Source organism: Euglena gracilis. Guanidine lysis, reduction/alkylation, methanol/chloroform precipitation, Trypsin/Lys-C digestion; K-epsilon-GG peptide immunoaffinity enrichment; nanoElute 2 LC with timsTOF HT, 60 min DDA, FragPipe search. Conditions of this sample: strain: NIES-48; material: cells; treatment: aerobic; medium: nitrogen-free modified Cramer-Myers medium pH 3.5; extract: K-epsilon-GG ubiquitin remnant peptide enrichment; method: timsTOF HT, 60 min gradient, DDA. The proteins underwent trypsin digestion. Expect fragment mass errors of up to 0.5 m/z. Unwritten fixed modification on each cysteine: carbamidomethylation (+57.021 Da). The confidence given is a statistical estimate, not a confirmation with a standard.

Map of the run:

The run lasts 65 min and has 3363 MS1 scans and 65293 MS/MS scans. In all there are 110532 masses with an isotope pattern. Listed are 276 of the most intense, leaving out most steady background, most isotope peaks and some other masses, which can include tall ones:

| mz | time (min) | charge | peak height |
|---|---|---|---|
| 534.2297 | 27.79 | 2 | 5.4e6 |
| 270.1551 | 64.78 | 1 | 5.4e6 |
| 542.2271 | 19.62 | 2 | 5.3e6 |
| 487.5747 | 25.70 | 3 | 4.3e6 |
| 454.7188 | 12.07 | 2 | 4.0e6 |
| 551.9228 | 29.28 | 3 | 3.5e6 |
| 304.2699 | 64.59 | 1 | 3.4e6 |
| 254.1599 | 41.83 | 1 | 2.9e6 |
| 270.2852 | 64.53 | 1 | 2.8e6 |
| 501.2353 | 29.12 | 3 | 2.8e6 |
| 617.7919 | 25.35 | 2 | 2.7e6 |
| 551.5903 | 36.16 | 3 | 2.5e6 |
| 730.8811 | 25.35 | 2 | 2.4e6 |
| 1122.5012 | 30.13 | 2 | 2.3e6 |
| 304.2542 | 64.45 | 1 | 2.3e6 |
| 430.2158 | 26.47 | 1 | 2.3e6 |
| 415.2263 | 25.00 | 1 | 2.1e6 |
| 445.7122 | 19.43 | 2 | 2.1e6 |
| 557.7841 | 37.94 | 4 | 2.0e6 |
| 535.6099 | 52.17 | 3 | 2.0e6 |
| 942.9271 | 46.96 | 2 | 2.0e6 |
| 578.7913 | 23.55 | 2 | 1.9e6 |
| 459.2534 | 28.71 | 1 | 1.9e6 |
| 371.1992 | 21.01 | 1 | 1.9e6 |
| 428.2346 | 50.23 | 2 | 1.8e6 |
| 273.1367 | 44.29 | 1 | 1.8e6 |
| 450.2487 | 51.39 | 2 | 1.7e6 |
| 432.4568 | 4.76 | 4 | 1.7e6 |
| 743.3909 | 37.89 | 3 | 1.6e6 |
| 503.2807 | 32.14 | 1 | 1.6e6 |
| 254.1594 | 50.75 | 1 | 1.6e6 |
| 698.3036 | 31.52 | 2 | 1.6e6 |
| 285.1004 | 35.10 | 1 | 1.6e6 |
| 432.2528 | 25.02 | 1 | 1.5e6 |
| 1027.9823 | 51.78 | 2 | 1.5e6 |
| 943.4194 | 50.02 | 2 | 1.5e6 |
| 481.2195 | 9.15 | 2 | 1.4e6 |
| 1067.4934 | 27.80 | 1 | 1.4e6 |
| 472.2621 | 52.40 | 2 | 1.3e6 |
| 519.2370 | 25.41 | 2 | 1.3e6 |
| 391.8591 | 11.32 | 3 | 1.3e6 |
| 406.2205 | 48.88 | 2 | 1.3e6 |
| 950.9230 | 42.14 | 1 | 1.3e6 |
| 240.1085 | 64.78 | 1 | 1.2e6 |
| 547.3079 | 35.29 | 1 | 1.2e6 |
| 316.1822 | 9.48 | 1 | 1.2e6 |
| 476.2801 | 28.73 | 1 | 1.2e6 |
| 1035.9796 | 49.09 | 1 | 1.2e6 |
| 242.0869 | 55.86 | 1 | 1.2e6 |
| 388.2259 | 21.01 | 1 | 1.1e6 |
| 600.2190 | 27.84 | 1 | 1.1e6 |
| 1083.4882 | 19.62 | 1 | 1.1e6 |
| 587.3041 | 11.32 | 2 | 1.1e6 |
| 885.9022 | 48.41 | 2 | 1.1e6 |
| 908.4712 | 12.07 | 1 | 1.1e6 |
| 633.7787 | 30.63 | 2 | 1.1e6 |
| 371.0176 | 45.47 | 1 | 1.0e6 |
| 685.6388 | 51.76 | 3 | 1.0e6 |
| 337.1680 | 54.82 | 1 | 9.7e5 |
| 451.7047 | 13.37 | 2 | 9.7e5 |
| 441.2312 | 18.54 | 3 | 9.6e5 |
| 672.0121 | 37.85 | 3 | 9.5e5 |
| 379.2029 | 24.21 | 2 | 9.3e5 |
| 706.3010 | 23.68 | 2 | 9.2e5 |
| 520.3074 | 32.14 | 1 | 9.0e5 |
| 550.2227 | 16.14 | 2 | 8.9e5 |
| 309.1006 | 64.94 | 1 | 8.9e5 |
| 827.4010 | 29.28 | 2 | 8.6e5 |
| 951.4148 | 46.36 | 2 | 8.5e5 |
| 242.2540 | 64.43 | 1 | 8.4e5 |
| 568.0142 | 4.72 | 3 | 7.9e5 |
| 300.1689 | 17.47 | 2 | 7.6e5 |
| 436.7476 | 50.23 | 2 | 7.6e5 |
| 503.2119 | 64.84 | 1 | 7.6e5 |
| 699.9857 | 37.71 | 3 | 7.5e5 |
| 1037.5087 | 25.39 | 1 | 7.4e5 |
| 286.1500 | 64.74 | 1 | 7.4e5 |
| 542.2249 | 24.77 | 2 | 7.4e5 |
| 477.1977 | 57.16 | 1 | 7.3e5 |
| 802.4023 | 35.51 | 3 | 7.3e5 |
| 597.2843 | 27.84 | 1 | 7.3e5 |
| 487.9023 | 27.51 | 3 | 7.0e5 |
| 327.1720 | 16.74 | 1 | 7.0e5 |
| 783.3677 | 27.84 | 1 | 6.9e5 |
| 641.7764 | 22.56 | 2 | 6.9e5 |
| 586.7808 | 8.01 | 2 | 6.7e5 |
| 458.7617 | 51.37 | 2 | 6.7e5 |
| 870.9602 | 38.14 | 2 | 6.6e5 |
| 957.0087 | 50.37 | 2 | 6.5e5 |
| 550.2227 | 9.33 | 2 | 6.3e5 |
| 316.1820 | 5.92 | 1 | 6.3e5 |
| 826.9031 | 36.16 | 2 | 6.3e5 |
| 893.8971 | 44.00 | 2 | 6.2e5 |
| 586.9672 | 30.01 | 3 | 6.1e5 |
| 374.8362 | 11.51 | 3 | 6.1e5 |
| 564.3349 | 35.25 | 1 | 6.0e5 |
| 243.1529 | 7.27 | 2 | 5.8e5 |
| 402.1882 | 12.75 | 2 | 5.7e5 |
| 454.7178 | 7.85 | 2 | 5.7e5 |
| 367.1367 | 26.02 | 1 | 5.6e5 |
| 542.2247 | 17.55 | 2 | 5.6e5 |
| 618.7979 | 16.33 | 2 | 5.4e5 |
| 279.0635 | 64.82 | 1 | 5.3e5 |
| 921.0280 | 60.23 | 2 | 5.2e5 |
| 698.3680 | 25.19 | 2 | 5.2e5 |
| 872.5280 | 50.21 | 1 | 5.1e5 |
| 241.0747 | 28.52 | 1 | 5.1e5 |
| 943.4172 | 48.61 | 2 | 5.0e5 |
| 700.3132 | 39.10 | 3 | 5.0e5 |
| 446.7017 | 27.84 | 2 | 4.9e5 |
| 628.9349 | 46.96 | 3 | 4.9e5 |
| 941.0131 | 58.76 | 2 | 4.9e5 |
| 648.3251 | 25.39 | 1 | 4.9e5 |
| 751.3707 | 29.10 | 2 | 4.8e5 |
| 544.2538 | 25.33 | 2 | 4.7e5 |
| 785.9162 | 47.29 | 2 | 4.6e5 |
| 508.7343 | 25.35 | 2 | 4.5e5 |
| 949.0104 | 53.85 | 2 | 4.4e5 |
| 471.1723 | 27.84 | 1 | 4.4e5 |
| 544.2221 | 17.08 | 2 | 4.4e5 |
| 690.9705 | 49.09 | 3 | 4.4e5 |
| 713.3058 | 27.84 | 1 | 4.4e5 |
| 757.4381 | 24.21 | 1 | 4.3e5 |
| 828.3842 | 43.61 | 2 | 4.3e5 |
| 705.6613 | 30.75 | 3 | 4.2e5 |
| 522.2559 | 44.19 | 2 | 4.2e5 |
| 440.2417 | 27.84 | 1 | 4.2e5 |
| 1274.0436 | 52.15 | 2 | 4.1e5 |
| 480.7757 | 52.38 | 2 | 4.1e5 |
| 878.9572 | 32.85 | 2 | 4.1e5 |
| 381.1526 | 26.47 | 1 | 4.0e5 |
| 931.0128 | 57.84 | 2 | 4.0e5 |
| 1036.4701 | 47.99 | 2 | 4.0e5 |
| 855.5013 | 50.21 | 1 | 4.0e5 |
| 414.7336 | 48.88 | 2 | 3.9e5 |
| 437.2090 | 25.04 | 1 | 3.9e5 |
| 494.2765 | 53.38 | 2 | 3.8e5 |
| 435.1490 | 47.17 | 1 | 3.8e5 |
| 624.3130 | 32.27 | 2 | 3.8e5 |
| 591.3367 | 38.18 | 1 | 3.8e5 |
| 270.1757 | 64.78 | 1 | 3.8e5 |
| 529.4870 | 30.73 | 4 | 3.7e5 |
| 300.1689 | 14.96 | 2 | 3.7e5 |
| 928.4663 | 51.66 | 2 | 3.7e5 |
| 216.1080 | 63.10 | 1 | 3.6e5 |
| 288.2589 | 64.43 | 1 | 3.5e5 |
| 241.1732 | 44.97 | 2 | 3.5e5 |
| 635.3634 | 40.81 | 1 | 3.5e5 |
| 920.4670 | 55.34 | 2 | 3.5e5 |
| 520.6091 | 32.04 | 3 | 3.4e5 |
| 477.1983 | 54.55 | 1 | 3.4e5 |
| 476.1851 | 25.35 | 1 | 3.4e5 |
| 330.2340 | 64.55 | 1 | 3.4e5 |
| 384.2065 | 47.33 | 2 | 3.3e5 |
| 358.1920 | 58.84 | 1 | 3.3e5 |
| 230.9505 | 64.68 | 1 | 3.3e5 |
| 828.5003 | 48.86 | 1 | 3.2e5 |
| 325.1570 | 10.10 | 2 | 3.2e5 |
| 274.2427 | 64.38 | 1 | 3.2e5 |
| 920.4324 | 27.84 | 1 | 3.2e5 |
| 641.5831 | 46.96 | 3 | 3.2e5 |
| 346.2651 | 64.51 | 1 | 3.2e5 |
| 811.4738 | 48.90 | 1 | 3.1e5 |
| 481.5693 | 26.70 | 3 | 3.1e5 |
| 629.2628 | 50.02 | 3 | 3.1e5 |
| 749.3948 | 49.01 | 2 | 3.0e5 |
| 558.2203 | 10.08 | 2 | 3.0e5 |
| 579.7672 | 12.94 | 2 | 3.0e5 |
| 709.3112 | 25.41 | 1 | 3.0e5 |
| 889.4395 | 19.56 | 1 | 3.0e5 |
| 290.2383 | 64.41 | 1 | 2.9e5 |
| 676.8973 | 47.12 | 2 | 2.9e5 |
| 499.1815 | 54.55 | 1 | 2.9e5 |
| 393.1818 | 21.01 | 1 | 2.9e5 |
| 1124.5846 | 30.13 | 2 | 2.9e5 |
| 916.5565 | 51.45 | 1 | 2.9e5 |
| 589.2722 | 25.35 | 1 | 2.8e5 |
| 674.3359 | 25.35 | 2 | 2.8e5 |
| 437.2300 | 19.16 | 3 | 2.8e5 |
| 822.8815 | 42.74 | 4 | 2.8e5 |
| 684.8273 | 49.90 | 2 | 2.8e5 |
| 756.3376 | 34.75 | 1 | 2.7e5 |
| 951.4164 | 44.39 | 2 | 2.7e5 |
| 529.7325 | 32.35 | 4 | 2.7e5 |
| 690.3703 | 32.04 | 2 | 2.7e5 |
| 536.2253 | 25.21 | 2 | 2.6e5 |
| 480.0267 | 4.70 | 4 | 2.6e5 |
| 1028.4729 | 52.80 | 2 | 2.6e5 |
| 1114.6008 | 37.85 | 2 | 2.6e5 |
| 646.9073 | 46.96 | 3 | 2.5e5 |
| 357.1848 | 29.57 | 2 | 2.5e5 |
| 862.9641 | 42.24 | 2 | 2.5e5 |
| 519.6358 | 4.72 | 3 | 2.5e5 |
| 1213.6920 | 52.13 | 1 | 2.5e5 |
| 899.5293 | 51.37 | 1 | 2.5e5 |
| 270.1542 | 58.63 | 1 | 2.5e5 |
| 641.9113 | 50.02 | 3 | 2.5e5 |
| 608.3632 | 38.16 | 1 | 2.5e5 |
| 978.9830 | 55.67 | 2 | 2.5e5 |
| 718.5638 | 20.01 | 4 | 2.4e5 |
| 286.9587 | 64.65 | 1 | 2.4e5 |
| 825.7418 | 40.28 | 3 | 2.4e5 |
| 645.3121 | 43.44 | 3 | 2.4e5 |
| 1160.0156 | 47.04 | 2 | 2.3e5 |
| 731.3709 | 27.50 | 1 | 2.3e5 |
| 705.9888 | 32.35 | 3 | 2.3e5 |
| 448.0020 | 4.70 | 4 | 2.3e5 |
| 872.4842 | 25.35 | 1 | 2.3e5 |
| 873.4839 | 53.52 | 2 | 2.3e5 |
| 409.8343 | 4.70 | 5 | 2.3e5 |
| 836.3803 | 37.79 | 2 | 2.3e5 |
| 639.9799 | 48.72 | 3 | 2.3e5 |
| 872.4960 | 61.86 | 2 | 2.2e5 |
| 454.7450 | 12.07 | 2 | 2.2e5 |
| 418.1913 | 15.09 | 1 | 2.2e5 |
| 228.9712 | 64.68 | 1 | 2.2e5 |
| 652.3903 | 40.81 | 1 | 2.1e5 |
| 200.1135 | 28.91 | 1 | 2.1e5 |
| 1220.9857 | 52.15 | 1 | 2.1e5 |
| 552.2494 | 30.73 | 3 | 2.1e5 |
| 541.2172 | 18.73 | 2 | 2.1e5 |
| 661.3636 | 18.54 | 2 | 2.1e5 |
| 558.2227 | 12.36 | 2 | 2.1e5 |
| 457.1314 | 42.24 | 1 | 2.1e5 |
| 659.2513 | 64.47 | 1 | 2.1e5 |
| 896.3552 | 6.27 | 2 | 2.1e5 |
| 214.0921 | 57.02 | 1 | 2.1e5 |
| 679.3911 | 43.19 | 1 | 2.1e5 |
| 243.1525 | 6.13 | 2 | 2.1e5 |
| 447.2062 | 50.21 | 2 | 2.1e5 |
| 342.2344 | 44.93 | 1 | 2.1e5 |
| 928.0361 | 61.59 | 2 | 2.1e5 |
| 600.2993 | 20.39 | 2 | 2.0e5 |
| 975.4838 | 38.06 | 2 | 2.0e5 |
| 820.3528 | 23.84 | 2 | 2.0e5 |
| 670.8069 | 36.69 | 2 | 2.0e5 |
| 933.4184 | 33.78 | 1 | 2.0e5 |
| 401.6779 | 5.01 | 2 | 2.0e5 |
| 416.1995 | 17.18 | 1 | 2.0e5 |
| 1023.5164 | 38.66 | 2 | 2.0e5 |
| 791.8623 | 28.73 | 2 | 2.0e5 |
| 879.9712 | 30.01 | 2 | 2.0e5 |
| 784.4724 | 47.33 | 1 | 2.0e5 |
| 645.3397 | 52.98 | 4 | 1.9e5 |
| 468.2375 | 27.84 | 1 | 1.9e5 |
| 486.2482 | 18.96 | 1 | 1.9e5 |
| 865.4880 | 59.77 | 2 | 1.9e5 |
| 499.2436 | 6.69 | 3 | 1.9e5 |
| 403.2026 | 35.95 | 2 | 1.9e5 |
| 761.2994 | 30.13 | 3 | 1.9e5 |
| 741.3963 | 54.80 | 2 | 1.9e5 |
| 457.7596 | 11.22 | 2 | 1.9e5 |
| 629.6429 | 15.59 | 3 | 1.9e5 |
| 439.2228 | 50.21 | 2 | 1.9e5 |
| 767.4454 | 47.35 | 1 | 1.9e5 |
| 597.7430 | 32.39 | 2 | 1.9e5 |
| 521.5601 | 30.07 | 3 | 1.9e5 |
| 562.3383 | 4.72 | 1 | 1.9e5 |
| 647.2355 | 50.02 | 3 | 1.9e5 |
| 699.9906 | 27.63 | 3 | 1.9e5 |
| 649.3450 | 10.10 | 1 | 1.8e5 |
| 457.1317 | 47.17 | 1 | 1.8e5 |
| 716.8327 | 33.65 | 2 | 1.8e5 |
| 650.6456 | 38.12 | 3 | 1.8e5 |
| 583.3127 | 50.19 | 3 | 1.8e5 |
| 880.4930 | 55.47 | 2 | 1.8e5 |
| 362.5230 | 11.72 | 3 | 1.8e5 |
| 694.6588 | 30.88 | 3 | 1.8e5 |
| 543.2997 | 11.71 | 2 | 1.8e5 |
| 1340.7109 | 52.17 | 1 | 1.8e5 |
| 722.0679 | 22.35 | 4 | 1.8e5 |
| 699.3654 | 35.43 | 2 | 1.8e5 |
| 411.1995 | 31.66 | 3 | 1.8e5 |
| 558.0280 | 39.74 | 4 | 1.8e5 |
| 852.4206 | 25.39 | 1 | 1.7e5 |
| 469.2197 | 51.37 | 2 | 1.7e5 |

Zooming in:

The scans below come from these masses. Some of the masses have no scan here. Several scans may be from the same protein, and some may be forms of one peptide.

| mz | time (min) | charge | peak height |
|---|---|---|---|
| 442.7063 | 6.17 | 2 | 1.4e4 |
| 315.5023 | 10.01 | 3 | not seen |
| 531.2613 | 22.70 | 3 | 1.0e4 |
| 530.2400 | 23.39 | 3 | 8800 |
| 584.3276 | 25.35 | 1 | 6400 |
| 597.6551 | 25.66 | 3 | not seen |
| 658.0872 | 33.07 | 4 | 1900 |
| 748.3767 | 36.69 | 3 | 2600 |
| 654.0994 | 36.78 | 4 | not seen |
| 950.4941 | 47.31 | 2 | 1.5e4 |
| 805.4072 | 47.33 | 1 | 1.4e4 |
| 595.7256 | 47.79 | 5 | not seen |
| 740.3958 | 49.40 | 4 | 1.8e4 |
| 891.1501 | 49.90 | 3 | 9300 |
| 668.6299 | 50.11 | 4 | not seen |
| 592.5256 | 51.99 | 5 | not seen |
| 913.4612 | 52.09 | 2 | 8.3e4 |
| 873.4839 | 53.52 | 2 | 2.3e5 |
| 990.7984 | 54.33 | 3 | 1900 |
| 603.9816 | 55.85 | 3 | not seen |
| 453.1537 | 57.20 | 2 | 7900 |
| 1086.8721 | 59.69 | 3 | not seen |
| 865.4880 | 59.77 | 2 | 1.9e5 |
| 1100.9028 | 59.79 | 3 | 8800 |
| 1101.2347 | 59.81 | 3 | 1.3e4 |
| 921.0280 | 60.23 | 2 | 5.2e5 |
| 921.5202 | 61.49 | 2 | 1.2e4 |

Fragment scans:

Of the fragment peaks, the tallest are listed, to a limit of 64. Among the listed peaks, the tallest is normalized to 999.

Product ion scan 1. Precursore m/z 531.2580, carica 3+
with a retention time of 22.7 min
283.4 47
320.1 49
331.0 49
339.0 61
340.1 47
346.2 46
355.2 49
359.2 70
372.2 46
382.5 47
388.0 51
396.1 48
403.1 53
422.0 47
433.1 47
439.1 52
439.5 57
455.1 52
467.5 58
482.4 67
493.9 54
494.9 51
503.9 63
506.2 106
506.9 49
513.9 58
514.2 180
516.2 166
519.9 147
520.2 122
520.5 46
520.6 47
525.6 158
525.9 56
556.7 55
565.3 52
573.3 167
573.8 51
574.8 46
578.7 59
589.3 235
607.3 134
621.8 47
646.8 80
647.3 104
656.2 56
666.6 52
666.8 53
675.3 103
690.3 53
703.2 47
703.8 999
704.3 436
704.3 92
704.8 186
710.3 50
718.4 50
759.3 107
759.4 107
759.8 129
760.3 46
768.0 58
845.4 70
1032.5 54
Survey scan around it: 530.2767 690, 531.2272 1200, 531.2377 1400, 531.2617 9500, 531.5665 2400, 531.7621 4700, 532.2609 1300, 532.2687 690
Best hit: GQGGFNWQKGELDR, secure
Annotated peaks:
- y4-H2O, 514.2
- y8++, 516.2
- p-H2O+++, 525.6
- y9++, 573.3
- y5, 589.3
- y10++, 647.3
- y11++, 675.3
- y12++, 703.8
- y13-NH3++ or y13-H2O++, 759.3
- y13++, 768.0
- y7, 845.4

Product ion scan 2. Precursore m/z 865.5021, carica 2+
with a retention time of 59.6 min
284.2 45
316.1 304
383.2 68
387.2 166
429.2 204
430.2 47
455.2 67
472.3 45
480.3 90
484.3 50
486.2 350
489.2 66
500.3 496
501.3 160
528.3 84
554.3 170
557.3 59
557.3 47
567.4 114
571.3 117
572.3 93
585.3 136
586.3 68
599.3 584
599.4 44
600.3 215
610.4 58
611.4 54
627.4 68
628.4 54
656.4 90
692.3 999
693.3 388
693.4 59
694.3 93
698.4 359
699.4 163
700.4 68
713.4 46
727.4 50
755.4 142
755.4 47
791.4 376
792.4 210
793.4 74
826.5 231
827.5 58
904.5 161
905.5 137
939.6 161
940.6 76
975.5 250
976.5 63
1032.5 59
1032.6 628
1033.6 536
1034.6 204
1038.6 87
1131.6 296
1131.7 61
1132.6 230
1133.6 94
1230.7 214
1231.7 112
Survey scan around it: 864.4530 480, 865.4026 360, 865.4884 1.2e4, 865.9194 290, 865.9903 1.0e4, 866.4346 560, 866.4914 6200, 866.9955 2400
Best hit: LAMLAVVGALVPDYLGK, secure
Annotated peaks:
- b3, 316.1
- b4, 429.2
- b4 13C, 430.2
- a5, 472.3
- y4, 480.3
- b5, 500.3
- b5 13C, 501.3
- y11-H2O++, 557.3
- a6, 571.3
- b6, 599.3
- y6, 692.3
- y6 13C, 693.3
- b7, 698.4
- b7 13C, 699.4
- a8, 727.4
- b8, 755.4
- y7, 791.4
- y7 13C, 792.4
- b9, 826.5
- b9 13C, 827.5
- y8, 904.5
- b10, 939.6
- b10 13C, 940.6
- y9, 975.5
- y9 13C, 976.5
- y10, 1032.6
- b11, 1038.6
- y11, 1131.6
- y12, 1230.7
- y12 13C, 1231.7

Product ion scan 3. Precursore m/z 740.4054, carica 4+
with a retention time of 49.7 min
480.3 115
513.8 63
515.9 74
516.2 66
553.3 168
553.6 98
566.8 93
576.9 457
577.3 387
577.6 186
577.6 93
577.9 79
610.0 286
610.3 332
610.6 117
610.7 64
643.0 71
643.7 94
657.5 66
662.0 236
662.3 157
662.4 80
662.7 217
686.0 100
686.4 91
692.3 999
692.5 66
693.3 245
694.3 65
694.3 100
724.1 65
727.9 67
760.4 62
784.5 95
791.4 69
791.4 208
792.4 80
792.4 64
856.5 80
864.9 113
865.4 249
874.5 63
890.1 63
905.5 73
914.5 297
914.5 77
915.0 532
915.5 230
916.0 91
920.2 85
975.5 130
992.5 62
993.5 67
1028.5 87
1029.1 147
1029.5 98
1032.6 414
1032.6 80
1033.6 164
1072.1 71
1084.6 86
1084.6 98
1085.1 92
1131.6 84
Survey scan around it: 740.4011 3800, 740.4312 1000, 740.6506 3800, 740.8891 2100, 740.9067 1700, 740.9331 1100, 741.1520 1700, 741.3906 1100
Best hit: MRIAEVYHGRLAM[Oxidation]LAVVGALVPDYLGK, uncertain; else M[Oxidation]RIAEVYHGRLAMLAVVGALVPDYLGK, uncertain
The doubt is over which residue is modified.
Annotated peaks for the first candidate:
- y4, 480.3
- b15+++, 576.9
- b16+++, 610.3
- y6, 692.3
- y7, 791.4
- y7 13C, 792.4
- b16-H2O++, 905.5
- b16++, 915.0
- y9, 975.5
- b18++, 992.5
- b19++, 1028.5
- a9, 1029.5
- y10, 1032.6
- b20++, 1084.6
- y11, 1131.6

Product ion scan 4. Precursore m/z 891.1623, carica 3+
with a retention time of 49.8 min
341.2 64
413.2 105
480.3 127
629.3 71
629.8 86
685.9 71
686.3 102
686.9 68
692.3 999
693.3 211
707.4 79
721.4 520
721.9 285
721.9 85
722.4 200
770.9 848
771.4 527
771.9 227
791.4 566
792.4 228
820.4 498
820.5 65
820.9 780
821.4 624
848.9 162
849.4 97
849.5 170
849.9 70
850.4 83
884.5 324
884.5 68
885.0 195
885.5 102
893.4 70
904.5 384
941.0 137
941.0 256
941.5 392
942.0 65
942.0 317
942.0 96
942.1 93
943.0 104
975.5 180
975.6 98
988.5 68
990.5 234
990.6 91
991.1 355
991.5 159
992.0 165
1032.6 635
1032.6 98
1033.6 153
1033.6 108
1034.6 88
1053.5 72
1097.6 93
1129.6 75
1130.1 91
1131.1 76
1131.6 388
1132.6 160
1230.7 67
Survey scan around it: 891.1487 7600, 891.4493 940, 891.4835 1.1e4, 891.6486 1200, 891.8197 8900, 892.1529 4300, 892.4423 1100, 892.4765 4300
Relative to scan 2, the neutral mass is about 941.48 Da heavier. Shared peaks include scan 2's y4, y6, y7, y8, y9, y10, y11 and y12.
Best hit: IAEVYHGRLAM[Oxidation]LAVVGALVPDYLGK, probable
Annotated peaks:
- b4, 413.2
- y4, 480.3
- b11++, 629.8
- b12++, 686.3
- y6, 692.3
- y6 13C, 693.3
- b13++, 721.4
- b14++, 770.9
- y7, 791.4
- y7 13C, 792.4
- b15++, 820.9
- b16++, 849.5
- b17++, 884.5
- y8, 904.5
- b18++, 941.5
- y9, 975.5
- b19++, 991.1
- y10, 1032.6
- y21++, 1130.1
- y11, 1131.6
- y11 13C, 1132.6
- y12, 1230.7

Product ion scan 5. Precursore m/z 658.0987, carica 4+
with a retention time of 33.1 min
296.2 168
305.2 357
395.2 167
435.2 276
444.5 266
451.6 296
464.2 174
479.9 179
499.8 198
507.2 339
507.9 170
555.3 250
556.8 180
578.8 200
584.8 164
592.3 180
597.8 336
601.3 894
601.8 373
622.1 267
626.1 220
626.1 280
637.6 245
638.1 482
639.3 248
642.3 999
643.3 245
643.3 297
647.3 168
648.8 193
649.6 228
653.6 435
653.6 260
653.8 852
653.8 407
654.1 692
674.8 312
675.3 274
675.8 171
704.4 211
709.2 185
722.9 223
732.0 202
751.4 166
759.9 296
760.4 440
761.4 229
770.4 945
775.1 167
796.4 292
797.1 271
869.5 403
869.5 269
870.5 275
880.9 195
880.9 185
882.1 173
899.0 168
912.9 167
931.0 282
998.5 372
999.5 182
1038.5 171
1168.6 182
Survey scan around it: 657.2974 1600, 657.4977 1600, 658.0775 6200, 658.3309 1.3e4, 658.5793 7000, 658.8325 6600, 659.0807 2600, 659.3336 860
Best hit: EIKNGRLAM[Oxidation]TAM[Oxidation]LGLEVQSHITGK, uncertain; else EIKNGRLAM[Oxidation]TAM[Oxidation]LGLEVQSHLTGK, uncertain
I/L variants: identical fragment masses.
Annotated peaks for the first candidate:
- y3, 305.2
- y8++, 435.2
- y9++, 499.8
- b14+++, 507.2
- y5, 555.3
- y11++, 584.8
- b11++, 601.3
- y6, 642.3
- y6 13C, 643.3
- p-H2O++++, 653.8
- b12++, 674.8
- b14++, 760.4
- y7, 770.4
- y8, 869.5
- b16++, 880.9
- b17++, 931.0
- y9, 998.5
- y9 13C, 999.5
- b19++, 1038.5
- y11, 1168.6

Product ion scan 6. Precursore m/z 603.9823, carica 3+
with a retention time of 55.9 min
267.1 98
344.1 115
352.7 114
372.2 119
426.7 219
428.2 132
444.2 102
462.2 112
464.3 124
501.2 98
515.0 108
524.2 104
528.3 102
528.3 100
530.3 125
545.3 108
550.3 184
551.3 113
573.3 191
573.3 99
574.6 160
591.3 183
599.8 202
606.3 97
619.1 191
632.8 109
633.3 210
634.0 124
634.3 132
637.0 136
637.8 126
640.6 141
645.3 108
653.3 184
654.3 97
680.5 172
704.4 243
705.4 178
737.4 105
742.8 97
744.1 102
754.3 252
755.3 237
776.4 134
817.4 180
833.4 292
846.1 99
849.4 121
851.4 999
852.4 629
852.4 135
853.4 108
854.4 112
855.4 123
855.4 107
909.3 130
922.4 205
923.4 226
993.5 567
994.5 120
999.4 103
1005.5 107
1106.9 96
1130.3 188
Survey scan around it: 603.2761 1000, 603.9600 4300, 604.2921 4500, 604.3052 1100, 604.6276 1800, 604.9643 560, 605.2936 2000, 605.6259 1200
Best hit: LGFIAMAIAAPTEYWR, secure
Annotated peaks:
- y2-NH3, 344.1
- y3, 524.2
- b6, 633.3
- y4, 653.3
- y4 13C, 654.3
- b7, 704.4
- y5, 754.3
- b8, 817.4
- y6-H2O, 833.4
- y15++, 849.4
- y6, 851.4
- y6 13C, 852.4
- y7, 922.4
- y8, 993.5
- y8 13C, 994.5

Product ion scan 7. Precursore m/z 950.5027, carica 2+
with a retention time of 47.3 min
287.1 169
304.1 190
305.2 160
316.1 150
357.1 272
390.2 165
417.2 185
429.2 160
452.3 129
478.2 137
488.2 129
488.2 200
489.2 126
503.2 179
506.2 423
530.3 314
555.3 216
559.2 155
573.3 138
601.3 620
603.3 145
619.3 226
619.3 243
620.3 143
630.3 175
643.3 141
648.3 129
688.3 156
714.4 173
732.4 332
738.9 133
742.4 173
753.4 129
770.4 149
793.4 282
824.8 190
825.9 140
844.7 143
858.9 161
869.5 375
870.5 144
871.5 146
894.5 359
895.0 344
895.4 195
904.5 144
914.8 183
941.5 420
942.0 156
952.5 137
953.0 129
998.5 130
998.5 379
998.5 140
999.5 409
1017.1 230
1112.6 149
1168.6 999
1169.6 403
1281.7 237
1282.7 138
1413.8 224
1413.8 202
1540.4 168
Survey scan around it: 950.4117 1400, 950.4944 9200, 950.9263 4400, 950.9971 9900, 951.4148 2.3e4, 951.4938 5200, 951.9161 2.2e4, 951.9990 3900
Best hit: LAMTAMLGLEVQSHITGK, uncertain; else LAMTAMLGLEVQSHLTGK, uncertain
I/L variants: identical fragment masses.
Annotated peaks for the first candidate:
- y3-H2O, 287.1
- y3, 305.2
- b3, 316.1
- b4, 417.2
- b5, 488.2
- y5, 555.3
- b6-H2O, 601.3
- b6, 619.3
- b7-H2O, 714.4
- b7, 732.4
- y7-NH3, 753.4
- y7, 770.4
- y8, 869.5
- y8 13C, 870.5
- y17++, 894.5
- p-H2O++, 941.5
- y9, 998.5
- b11-H2O, 1112.6
- y11, 1168.6
- y11 13C, 1169.6
- y12, 1281.7
- y12 13C, 1282.7

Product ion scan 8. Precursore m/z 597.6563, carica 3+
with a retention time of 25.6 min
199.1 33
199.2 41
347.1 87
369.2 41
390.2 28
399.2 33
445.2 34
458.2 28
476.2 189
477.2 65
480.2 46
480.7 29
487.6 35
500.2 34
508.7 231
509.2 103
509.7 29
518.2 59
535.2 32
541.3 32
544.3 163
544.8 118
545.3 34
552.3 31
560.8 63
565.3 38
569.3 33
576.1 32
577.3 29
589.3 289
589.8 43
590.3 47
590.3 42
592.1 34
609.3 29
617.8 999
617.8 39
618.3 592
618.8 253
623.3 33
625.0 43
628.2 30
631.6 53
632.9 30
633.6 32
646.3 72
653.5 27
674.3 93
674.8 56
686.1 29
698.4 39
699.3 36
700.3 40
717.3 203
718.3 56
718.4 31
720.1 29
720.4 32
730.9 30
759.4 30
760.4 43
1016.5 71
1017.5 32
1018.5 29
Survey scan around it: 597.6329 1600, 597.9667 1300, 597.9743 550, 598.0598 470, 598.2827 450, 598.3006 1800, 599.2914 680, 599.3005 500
Best hit: no peptide assigned

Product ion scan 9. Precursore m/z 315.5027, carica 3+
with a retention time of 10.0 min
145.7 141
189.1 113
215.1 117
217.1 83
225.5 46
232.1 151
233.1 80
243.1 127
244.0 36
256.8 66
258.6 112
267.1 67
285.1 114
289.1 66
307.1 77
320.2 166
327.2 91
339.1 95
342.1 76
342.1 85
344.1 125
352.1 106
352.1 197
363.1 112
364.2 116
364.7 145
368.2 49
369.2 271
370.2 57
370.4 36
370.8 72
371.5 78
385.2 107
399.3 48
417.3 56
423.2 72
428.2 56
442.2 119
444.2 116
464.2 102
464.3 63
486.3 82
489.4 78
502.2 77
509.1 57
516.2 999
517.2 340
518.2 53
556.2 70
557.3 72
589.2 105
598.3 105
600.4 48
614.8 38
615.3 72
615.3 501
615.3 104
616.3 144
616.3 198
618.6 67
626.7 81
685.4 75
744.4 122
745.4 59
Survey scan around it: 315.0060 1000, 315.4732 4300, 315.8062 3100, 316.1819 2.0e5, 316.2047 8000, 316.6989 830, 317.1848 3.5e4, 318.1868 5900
Best hit: ISEVFHGR, secure
Annotated peaks:
- b4++ or y2-NH3, 215.1
- y2, 232.1
- y4++, 258.6
- y3-NH3, 352.1
- y3, 369.2
- y3 13C, 370.2
- y4, 516.2
- y4 13C, 517.2
- y5-NH3, 598.3
- y5, 615.3
- y6, 744.4
- y6 13C, 745.4

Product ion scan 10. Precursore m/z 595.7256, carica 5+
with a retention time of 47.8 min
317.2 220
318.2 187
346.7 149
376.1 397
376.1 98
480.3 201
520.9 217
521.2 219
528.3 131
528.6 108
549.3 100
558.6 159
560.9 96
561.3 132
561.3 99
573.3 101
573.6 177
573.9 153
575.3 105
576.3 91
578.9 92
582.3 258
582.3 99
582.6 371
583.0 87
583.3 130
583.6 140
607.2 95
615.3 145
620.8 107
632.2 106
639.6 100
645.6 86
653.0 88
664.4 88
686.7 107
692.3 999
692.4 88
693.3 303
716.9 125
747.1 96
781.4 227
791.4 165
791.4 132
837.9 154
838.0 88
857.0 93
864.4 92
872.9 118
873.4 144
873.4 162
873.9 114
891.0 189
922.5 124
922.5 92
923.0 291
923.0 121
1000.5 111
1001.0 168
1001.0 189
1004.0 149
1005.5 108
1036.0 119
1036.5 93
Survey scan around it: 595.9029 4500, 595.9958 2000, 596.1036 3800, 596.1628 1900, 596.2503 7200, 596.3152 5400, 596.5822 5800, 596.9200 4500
Against scan 4, this peptide measures about 303.13 Da heavier. Recurring here: scan 4's y4, y6 and y7. Shifted by that mass, divided by the ion's charge: scan 4's b13++ to 872.9 (b15++ here), b14++ to 922.5 (b16++ here), b16++ to 1000.5 (b18++ here), b17++ to 1036.0 (b19++ here).
Best hit: M[Oxidation]RIAEVYHGRLAM[Oxidation]LAVVGALVPDYLGK, probable
Annotated peaks:
- y3, 317.2
- y4, 480.3
- b15+++, 582.6
- y6, 692.3
- y15++ or b13++, 781.4
- y7, 791.4
- b15++, 872.9
- b16++, 922.5
- b18++, 1000.5
- b19++, 1036.0

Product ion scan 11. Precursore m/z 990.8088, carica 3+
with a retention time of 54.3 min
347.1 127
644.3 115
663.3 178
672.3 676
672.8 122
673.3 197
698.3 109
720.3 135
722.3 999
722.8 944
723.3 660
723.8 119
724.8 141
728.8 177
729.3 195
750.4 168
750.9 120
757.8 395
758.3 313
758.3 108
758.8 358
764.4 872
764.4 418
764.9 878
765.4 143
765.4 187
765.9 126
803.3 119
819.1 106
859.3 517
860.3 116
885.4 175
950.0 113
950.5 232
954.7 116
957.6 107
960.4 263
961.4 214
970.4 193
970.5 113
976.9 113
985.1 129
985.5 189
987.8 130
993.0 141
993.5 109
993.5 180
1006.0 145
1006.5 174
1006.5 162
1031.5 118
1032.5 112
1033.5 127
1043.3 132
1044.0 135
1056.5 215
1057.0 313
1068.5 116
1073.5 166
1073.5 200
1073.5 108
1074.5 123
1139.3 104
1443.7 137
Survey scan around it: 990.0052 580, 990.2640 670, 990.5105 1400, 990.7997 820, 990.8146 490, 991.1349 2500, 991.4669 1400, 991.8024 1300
Best hit: SDERPLWFPNTLAPSWLTGEYYGDR, probable
Annotated peaks:
- y3, 347.1
- b11++, 672.3
- b6, 698.3
- y12++, 722.3
- b12++, 729.3
- y13++, 757.8
- b13++, 764.9
- y7, 859.3
- y7 13C, 860.3
- b16++, 950.0
- y8, 960.4
- y17++, 970.4
- p-H2O+++, 985.1
- b17++, 1006.5
- b8, 1031.5
- y18++, 1044.0
- b18++, 1057.0
- y9, 1073.5
- y12, 1443.7

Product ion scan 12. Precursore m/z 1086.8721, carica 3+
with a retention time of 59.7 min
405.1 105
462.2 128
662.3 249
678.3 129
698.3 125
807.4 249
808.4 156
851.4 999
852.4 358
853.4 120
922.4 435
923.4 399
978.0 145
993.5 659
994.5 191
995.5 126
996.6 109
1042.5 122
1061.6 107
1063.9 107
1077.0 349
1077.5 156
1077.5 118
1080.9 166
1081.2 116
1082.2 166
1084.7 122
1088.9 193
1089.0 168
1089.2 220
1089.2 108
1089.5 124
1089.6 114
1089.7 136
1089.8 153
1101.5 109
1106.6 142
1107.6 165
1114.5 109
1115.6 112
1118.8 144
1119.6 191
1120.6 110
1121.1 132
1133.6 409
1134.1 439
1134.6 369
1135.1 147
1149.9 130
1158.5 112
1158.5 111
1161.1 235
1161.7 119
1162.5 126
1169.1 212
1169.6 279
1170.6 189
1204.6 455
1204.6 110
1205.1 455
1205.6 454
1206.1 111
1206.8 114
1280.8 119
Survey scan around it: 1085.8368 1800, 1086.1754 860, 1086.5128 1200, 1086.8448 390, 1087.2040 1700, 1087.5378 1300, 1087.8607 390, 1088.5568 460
Against scan 6, the neutral mass is about 1448.67 Da heavier. Recurring here: scan 6's y6, y7 and y8.
Best hit: GAWFEAGDSVDGLKLGFIAM[Oxidation]AIAAPTEYWR, probable
Annotated peaks:
- b4, 462.2
- b6, 662.3
- y6, 851.4
- y6 13C, 852.4
- y7, 922.4
- y8, 993.5
- y8 13C, 994.5
- b21++, 1077.0
- p-H2O+++, 1081.2
- y9-NH3, 1089.5
- y9, 1106.6
- b22++, 1134.1
- b23++, 1169.1
- b24++, 1204.6

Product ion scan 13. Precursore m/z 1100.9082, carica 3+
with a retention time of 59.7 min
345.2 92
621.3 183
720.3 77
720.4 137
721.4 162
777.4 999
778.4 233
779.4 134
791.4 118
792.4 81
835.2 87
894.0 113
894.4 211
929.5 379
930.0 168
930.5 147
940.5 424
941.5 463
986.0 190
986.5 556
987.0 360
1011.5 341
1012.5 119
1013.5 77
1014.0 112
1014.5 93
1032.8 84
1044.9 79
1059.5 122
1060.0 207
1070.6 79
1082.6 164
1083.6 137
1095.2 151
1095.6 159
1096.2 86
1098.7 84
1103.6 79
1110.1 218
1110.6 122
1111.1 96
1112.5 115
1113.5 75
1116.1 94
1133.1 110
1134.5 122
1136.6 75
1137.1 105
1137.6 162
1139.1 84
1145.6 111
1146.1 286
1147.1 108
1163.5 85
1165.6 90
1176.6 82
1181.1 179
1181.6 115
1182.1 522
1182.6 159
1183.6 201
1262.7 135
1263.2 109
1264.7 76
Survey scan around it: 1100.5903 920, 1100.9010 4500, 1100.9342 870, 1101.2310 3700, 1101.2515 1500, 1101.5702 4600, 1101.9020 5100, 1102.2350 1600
Best hit: GIWYEAAQNAGIGVKEVAIFTAAYGVFEVAR, secure
Annotated peaks:
- y3, 345.2
- y5, 621.3
- y6, 720.4
- y7, 777.4
- y7 13C, 778.4
- b7, 791.4
- b17++, 894.4
- b18++, 929.5
- y8, 940.5
- b19++, 986.5
- y9, 1011.5
- y9 13C, 1012.5
- y19++, 1014.0
- b20++, 1060.0
- y20++, 1070.6
- y10, 1082.6
- y10 13C, 1083.6
- p-H2O+++, 1095.2
- b21++, 1110.1
- y22++, 1134.5
- b22-H2O++, 1136.6
- b22++, 1146.1
- b23++, 1181.1
- y11, 1183.6
- b24++, 1262.7

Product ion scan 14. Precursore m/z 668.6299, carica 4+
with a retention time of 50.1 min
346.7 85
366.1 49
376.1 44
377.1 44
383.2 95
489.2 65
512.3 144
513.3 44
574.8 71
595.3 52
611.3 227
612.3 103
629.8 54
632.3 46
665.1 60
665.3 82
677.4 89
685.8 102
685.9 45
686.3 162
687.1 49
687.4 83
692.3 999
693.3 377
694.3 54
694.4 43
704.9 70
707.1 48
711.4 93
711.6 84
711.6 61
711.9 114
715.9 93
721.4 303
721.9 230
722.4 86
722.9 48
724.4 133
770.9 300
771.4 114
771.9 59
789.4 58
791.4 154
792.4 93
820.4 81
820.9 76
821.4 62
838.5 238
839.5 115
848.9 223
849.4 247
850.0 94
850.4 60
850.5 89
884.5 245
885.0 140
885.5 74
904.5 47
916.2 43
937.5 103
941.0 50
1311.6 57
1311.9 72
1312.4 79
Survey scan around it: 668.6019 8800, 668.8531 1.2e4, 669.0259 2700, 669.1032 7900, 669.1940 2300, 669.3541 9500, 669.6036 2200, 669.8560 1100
The same neutral mass as scan 4, at another charge and at about the same time. Recurring here: that scan's b14++, b15++, b16++, b17++, b18++, y6, y7 and y8.
Best hit: IAEVYHGRLAM[Oxidation]LAVVGALVPDYLGK, probable
Annotated peaks:
- y6++, 346.7
- y5, 595.3
- b12-NH3++ or b12-H2O++, 677.4
- b12++, 686.3
- y6, 692.3
- y6 13C, 693.3
- b13++, 721.4
- b14++, 770.9
- y7, 791.4
- y7 13C, 792.4
- b15++, 820.4
- b16++, 849.4
- b17++, 884.5
- y8, 904.5
- b18++, 941.0

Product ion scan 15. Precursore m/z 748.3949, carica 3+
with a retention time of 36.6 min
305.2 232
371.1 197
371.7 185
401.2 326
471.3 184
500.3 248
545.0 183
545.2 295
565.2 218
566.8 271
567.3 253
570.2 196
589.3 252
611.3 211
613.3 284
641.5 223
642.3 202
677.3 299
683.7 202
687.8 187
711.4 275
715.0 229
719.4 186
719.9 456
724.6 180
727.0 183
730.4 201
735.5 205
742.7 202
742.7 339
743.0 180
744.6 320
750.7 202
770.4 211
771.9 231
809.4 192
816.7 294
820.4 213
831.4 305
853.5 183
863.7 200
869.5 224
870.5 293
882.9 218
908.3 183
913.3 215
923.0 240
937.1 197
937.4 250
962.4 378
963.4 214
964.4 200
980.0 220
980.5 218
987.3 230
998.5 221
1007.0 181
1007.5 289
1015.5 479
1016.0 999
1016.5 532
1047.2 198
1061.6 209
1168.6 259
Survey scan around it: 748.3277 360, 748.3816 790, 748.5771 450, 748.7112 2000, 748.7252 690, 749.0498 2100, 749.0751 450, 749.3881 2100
Best hit: NGRLAM[Oxidation]TAMLGLEVQSHITGK, uncertain; else NGRLAMTAM[Oxidation]LGLEVQSHITGK, outside chance; else NGRLAMTAM[Oxidation]LGLEVQSHLTGK, outside chance
Annotated peaks for the first candidate:
- y3, 305.2
- y4-NH3, 401.2
- b11++, 566.8
- y12++, 641.5
- b13++, 687.8
- y7, 770.4
- b8, 831.4
- y8, 869.5
- b17++, 913.3
- b9, 962.4
- b9 13C, 963.4
- y9-H2O, 980.5
- y9, 998.5
- y11, 1168.6

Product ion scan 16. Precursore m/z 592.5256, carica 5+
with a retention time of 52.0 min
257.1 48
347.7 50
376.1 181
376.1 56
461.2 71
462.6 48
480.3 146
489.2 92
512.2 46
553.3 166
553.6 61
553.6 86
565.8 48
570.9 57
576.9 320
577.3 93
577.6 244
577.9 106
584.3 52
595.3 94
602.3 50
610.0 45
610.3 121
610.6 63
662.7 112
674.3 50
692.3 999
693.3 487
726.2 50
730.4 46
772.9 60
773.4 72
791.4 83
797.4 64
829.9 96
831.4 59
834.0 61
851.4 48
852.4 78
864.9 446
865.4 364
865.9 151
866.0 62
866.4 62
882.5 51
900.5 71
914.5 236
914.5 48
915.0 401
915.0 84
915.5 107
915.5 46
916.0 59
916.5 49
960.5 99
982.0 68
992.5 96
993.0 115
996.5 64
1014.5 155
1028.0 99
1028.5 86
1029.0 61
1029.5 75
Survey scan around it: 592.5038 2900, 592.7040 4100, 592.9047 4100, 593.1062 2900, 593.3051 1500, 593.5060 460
Relative to scan 10, this peptide measures about 16.00 Da lighter. Recurring here: that scan's y4, y6 and y7. Moved by the same mass, divided by the ion's charge: that scan's b15++ to 864.9, b15+++ to 576.9, b16++ to 915.0, b18++ to 993.0, b19++ to 1028.0.
Best hit: MRIAEVYHGRLAM[Oxidation]LAVVGALVPDYLGK, uncertain; else M[Oxidation]RIAEVYHGRLAMLAVVGALVPDYLGK, outside chance
The doubt is over which residue is modified.
Annotated peaks for the first candidate:
- y4, 480.3
- b14+++, 553.6
- b15+++, 576.9
- b5-NH3, 584.3
- y5, 595.3
- b16+++, 610.3
- y6-H2O, 674.3
- y6, 692.3
- y6 13C, 693.3
- y7, 791.4
- y23+++ or b14++, 829.9
- b15++, 864.9
- b16++, 915.0
- b18++, 993.0
- y10-H2O, 1014.5
- b19++, 1028.0

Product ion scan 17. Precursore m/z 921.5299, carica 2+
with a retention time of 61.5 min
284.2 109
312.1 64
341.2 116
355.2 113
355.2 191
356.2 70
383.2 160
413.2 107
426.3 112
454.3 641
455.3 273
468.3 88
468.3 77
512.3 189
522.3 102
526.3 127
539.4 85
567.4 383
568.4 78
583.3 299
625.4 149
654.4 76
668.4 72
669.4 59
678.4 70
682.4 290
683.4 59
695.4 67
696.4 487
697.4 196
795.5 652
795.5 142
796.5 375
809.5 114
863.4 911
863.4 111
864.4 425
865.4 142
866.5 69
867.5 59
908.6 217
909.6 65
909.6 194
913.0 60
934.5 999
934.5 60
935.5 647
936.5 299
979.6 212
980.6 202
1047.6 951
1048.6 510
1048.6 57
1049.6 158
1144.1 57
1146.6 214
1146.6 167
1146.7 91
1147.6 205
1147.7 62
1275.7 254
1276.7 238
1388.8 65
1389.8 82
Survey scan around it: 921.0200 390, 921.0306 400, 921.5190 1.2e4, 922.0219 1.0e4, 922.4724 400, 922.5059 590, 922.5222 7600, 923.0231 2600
Best hit: LGLVALQ[Deamidated]VIAPLEYWR, secure
Annotated peaks:
- b3, 284.2
- a4, 355.2
- b4, 383.2
- a5, 426.3
- b5, 454.3
- a6, 539.4
- b6, 567.4
- b6 13C, 568.4
- a7, 668.4
- b7-H2O, 678.4
- b7, 696.4
- b7 13C, 697.4
- b8, 795.5
- y6, 863.4
- b9, 908.6
- b9 13C, 909.6
- y7, 934.5
- b10, 979.6
- y8, 1047.6
- y8 13C, 1048.6
- y9, 1146.6
- y10, 1275.7
- y10 13C, 1276.7
- y11, 1388.8

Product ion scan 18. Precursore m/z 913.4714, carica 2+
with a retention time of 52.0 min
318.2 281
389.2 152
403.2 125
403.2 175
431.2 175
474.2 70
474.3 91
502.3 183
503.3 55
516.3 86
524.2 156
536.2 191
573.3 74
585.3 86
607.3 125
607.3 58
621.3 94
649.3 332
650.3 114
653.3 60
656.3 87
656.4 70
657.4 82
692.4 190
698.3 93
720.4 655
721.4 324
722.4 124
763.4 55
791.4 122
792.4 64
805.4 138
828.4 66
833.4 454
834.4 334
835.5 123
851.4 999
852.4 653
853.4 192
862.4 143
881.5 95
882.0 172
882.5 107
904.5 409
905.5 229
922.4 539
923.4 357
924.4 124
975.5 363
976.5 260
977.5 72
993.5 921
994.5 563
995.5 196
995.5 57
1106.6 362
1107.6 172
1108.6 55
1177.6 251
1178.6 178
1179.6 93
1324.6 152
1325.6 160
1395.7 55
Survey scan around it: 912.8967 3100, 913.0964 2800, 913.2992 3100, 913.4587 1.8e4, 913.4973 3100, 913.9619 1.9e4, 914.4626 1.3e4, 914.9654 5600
Compared with scan 6, the neutral mass is about 16.00 Da heavier. Recurring here: scan 6's y3, y4, y6, y7 and y8. Shifted by that mass: that scan's b6 to 649.3, b7 to 720.4, b8 to 833.4.
Best hit: LGFIAM[Oxidation]AIAAPTEYWR, secure
Annotated peaks:
- b3, 318.2
- a4, 403.2
- b4, 431.2
- a5, 474.3
- b5, 502.3
- b5 13C, 503.3
- y3, 524.2
- a6, 621.3
- b6, 649.3
- b6 13C, 650.3
- y4, 653.3
- a7, 692.4
- y12++, 698.3
- b7, 720.4
- b7 13C, 721.4
- a8, 805.4
- y14++, 828.4
- b8, 833.4
- y6, 851.4
- y6 13C, 852.4
- y7, 922.4
- y7 13C, 923.4
- b10, 975.5
- b10 13C, 976.5
- y8, 993.5
- y8 13C, 994.5
- y9, 1106.6
- y9 13C, 1107.6
- y10, 1177.6
- y10 13C, 1178.6
- y11, 1324.6
- y12, 1395.7

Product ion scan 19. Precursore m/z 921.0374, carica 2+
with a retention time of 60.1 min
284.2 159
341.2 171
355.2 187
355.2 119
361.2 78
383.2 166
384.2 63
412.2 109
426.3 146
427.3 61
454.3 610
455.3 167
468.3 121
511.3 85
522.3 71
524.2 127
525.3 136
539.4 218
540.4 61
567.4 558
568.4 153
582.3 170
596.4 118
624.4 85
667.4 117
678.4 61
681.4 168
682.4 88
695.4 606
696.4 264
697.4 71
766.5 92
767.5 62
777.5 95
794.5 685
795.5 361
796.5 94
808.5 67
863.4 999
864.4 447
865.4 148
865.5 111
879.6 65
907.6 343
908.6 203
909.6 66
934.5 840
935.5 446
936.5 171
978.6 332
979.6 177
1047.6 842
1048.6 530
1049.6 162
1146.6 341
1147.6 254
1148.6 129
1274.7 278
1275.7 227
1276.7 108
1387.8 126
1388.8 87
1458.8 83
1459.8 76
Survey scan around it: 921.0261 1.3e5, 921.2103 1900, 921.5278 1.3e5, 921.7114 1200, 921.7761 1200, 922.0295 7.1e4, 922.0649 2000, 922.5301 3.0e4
Against scan 17, the neutral mass is about 0.98 Da lighter. Shared peaks include scan 17's b3, b4, b5, b6, y6, y7, y8 and y9.
Best hit: LGLVALQVIAPLEYWR, secure
Annotated peaks:
- b3, 284.2
- a4, 355.2
- y2, 361.2
- b4, 383.2
- a5, 426.3
- b5, 454.3
- b5 13C, 455.3
- y3, 524.2
- a6, 539.4
- b6, 567.4
- b6 13C, 568.4
- a7, 667.4
- b7-NH3, 678.4
- b7, 695.4
- b7 13C, 696.4
- y5 or a8, 766.5
- b8-NH3, 777.5
- b8, 794.5
- b8 13C, 795.5
- y6, 863.4
- y6 13C, 864.4
- a9, 879.6
- b9, 907.6
- b9 13C, 908.6
- y7, 934.5
- y7 13C, 935.5
- b10, 978.6
- b10 13C, 979.6
- y8, 1047.6
- y8 13C, 1048.6
- y9, 1146.6
- y9 13C, 1147.6
- y10, 1274.7
- y10 13C, 1275.7
- y11, 1387.8
- y11 13C, 1388.8
- y12, 1458.8
- y12 13C, 1459.8

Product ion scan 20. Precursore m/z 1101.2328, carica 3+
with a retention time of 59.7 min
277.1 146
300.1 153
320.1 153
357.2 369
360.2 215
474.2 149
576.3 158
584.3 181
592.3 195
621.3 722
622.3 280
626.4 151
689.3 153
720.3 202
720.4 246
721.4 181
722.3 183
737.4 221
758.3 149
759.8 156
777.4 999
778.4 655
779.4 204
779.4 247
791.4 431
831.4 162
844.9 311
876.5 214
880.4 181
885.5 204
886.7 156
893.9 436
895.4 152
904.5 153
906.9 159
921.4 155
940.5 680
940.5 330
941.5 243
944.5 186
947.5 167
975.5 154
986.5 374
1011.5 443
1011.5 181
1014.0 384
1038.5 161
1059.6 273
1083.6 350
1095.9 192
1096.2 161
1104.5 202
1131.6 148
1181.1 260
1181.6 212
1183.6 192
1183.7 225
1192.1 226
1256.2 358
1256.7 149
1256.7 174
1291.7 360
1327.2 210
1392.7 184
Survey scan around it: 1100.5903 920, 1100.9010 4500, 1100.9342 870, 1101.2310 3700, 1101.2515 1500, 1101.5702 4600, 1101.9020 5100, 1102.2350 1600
Best hit: GIWYEAAQN[Deamidated]AGIGVKEVAIFTAAYGVFEVAR, uncertain; else GIWYEAAQ[Deamidated]NAGIGVKEVAIFTAAYGVFEVAR, outside chance; else GIWYEAAQNAGIGVKEVAIFTAAYGVFEVAR via the M+1 peak, outside chance
Annotated peaks for the first candidate:
- b3, 357.2
- y4, 474.2
- y11++, 592.3
- y5, 621.3
- y5 13C, 622.3
- y6, 720.4
- y7, 777.4
- y7 13C, 778.4
- b7, 791.4
- b16++, 844.9
- b17-H2O++ or y26+++, 885.5
- y8, 940.5
- b19++, 986.5
- y9, 1011.5
- y19++, 1014.0
- b23++, 1181.6
- y11, 1183.7
- y23++, 1192.1
- y24++, 1256.2
- y25++ or b25++, 1291.7
- y26++, 1327.2

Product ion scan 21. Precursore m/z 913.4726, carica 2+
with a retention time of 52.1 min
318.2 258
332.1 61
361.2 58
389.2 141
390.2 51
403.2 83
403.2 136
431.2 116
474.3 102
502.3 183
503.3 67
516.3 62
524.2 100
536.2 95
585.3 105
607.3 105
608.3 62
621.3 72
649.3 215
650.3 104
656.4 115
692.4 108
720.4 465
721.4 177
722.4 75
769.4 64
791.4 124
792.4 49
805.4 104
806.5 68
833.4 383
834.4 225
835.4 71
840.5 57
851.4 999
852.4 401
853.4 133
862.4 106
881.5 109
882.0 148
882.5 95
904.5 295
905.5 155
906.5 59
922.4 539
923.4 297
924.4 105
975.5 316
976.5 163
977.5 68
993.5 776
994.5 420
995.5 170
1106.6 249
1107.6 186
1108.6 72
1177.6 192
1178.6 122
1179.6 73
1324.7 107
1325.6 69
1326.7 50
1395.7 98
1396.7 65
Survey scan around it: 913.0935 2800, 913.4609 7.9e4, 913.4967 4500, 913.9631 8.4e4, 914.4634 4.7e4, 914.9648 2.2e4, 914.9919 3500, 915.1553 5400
Same precursor as scan 18 and at about the same time. The peaks in common include that scan's y3, y6, y7, y8, y9, y10, y11 and y12.
Best hit: LGFIAM[Oxidation]AIAAPTEYWR, secure
Annotated peaks:
- b3, 318.2
- y2, 361.2
- a4, 403.2
- b4, 431.2
- a5, 474.3
- b5, 502.3
- b5 13C, 503.3
- y3, 524.2
- a6, 621.3
- b6, 649.3
- b6 13C, 650.3
- a7, 692.4
- b7, 720.4
- b7 13C, 721.4
- a8, 805.4
- b8, 833.4
- b8 13C, 834.4
- y6, 851.4
- y6 13C, 852.4
- y7, 922.4
- y7 13C, 923.4
- b10, 975.5
- b10 13C, 976.5
- y8, 993.5
- y8 13C, 994.5
- y9, 1106.6
- y9 13C, 1107.6
- y10, 1177.6
- y10 13C, 1178.6
- y11, 1324.7
- y11 13C, 1325.6
- y12, 1395.7
- y12 13C, 1396.7

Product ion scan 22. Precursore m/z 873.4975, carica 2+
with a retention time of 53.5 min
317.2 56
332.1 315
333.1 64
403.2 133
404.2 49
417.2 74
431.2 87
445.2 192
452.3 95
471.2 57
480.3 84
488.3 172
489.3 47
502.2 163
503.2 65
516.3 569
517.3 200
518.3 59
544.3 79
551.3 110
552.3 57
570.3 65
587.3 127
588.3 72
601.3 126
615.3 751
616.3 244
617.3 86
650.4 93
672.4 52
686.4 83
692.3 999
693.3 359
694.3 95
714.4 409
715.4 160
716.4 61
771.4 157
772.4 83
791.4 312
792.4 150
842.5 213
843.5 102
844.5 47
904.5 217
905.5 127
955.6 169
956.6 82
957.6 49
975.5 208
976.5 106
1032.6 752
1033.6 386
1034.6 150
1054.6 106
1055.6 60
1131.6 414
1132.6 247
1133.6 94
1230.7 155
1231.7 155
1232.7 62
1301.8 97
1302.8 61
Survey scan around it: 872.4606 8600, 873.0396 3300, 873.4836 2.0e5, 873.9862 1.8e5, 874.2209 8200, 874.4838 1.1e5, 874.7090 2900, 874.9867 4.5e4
Against scan 2, the neutral mass is about 15.99 Da heavier. Recurring here: scan 2's y4, y6, y7, y8, y9, y10, y11 and y12. Shifted by that mass: scan 2's b3 to 332.1, b4 to 445.2, b5 to 516.3, b6 to 615.3, b7 to 714.4.
Best hit: LAM[Oxidation]LAVVGALVPDYLGK, secure
Annotated peaks:
- y3, 317.2
- b3, 332.1
- a4, 417.2
- b4, 445.2
- y4, 480.3
- a5 or y9++, 488.3
- b5, 516.3
- b5 13C, 517.3
- a6, 587.3
- b6, 615.3
- b6 13C, 616.3
- a7, 686.4
- y6, 692.3
- y6 13C, 693.3
- b7, 714.4
- b7 13C, 715.4
- b8, 771.4
- b8 13C, 772.4
- y7, 791.4
- y7 13C, 792.4
- b9, 842.5
- b9 13C, 843.5
- y8, 904.5
- y8 13C, 905.5
- b10, 955.6
- b10 13C, 956.6
- y9, 975.5
- y9 13C, 976.5
- y10, 1032.6
- y10 13C, 1033.6
- b11, 1054.6
- b11 13C, 1055.6
- y11, 1131.6
- y11 13C, 1132.6
- y12, 1230.7
- y13, 1301.8
- y13 13C, 1302.8

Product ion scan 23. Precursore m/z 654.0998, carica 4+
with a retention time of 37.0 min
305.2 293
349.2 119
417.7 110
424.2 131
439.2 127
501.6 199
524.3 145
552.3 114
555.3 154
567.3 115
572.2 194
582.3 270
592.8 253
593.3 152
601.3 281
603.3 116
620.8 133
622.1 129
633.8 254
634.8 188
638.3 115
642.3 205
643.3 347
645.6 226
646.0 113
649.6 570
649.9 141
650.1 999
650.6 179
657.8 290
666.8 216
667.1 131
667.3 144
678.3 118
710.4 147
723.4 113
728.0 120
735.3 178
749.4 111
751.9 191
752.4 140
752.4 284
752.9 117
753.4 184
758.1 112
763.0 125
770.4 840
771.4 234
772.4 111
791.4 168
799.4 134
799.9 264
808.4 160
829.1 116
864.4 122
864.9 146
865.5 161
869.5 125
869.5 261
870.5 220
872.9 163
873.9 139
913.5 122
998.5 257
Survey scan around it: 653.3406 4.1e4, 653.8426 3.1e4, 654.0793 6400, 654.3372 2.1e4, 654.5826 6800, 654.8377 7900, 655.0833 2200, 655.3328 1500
Best hit: EIKNGRLAM[Oxidation]TAMLGLEVQSHITGK, uncertain; else EIKNGRLAMTAM[Oxidation]LGLEVQSHITGK, outside chance; else EIKNGRLAMTAM[Oxidation]LGLEVQSHLTGK, outside chance
Annotated peaks for the first candidate:
- y3, 305.2
- b5-H2O, 524.3
- y5, 555.3
- y6, 642.3
- p-H2O++++, 649.6
- b12++, 666.8
- b13++, 723.4
- b14++, 751.9
- y7, 770.4
- y7 13C, 771.4
- b15++, 808.4
- b8-NH3, 865.5
- y8, 869.5
- b16++, 872.9
- y9, 998.5

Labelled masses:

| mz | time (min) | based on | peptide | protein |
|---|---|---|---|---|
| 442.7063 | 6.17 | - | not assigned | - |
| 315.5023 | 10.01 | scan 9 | ISEVFHGR | Chloroplast light-harvesting complex I protein Lhca1 (A4QPI5) |
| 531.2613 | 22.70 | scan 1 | GQGGFNWQKGELDR | a variant or close relative of Chloroplast light-harvesting complex I protein Lhca1 (A4QPI5) |
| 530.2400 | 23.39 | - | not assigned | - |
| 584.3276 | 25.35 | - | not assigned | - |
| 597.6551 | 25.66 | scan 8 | not assigned | - |
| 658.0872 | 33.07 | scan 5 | EIKNGRLAM[Oxidation]TAM[Oxidation]LGLEVQSHITGK (I or L uncertain) | Chloroplast light-harvesting complex I protein Lhca1 (A4QPI5) |
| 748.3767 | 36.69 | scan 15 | NGRLAM[Oxidation]TAMLGLEVQSHITGK (site uncertain) | Chloroplast light-harvesting complex I protein Lhca1 (A4QPI5) |
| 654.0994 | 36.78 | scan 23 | EIKNGRLAM[Oxidation]TAMLGLEVQSHITGK (site uncertain) | Chloroplast light-harvesting complex I protein Lhca1 (A4QPI5) |
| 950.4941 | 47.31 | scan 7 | LAMTAMLGLEVQSHITGK (I or L uncertain) | Chloroplast light-harvesting complex I protein Lhca1 (A4QPI5) |
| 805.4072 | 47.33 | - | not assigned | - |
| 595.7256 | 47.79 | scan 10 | M[Oxidation]RIAEVYHGRLAM[Oxidation]LAVVGALVPDYLGK | a variant or close relative of Chloroplast light-harvesting complex I protein Lhca1 (A4QPI5) |
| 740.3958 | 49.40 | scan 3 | MRIAEVYHGRLAM[Oxidation]LAVVGALVPDYLGK (site uncertain) | a variant or close relative of Chloroplast light-harvesting complex I protein Lhca1 (A4QPI5) |
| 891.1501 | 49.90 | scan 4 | IAEVYHGRLAM[Oxidation]LAVVGALVPDYLGK | a variant or close relative of Chloroplast light-harvesting complex I protein Lhca1 (A4QPI5) |
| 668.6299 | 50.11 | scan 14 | IAEVYHGRLAM[Oxidation]LAVVGALVPDYLGK | a variant or close relative of Chloroplast light-harvesting complex I protein Lhca1 (A4QPI5) |
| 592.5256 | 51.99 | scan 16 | MRIAEVYHGRLAM[Oxidation]LAVVGALVPDYLGK (site uncertain) | a variant or close relative of Chloroplast light-harvesting complex I protein Lhca1 (A4QPI5) |
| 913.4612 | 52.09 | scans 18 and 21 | LGFIAM[Oxidation]AIAAPTEYWR | a variant or close relative of Chloroplast light-harvesting complex I protein Lhca1 (A4QPI5) |
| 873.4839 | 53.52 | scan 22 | LAM[Oxidation]LAVVGALVPDYLGK | a variant or close relative of Chloroplast light-harvesting complex I protein Lhca1 (A4QPI5) |
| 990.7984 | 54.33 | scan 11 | SDERPLWFPNTLAPSWLTGEYYGDR | Chloroplast light-harvesting complex I protein Lhca1 (A4QPI5) |
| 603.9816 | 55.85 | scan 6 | LGFIAMAIAAPTEYWR | a variant or close relative of Chloroplast light-harvesting complex I protein Lhca1 (A4QPI5) |
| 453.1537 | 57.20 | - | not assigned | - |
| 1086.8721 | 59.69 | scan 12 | GAWFEAGDSVDGLKLGFIAM[Oxidation]AIAAPTEYWR | a variant or close relative of Chloroplast light-harvesting complex I protein Lhca1 (A4QPI5) |
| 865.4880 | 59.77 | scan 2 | LAMLAVVGALVPDYLGK | a variant or close relative of Chloroplast light-harvesting complex I protein Lhca1 (A4QPI5) |
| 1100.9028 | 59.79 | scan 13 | GIWYEAAQNAGIGVKEVAIFTAAYGVFEVAR | a variant or close relative of Chloroplast light-harvesting complex I protein Lhca1 (A4QPI5) |
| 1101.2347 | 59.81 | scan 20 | GIWYEAAQN[Deamidated]AGIGVKEVAIFTAAYGVFEVAR (only a guess) | a variant or close relative of Chloroplast light-harvesting complex I protein Lhca1 (A4QPI5), if the peptide is right |
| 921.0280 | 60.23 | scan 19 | LGLVALQVIAPLEYWR | Chloroplast light-harvesting complex I protein Lhca1 (A4QPI5) |
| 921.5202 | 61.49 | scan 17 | LGLVALQ[Deamidated]VIAPLEYWR | Chloroplast light-harvesting complex I protein Lhca1 (A4QPI5) |

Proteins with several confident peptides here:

- Scans 1, 2, 3, 4, 5, 6, 7, 9, 10, 11, 12, 13, 14, 15, 16, 17, 18, 19, 21, 22 and 23: 13 peptides of Chloroplast light-harvesting complex I protein Lhca1 (A4QPI5, Euglena gracilis) or of its close relatives. Scan 20 may belong here too.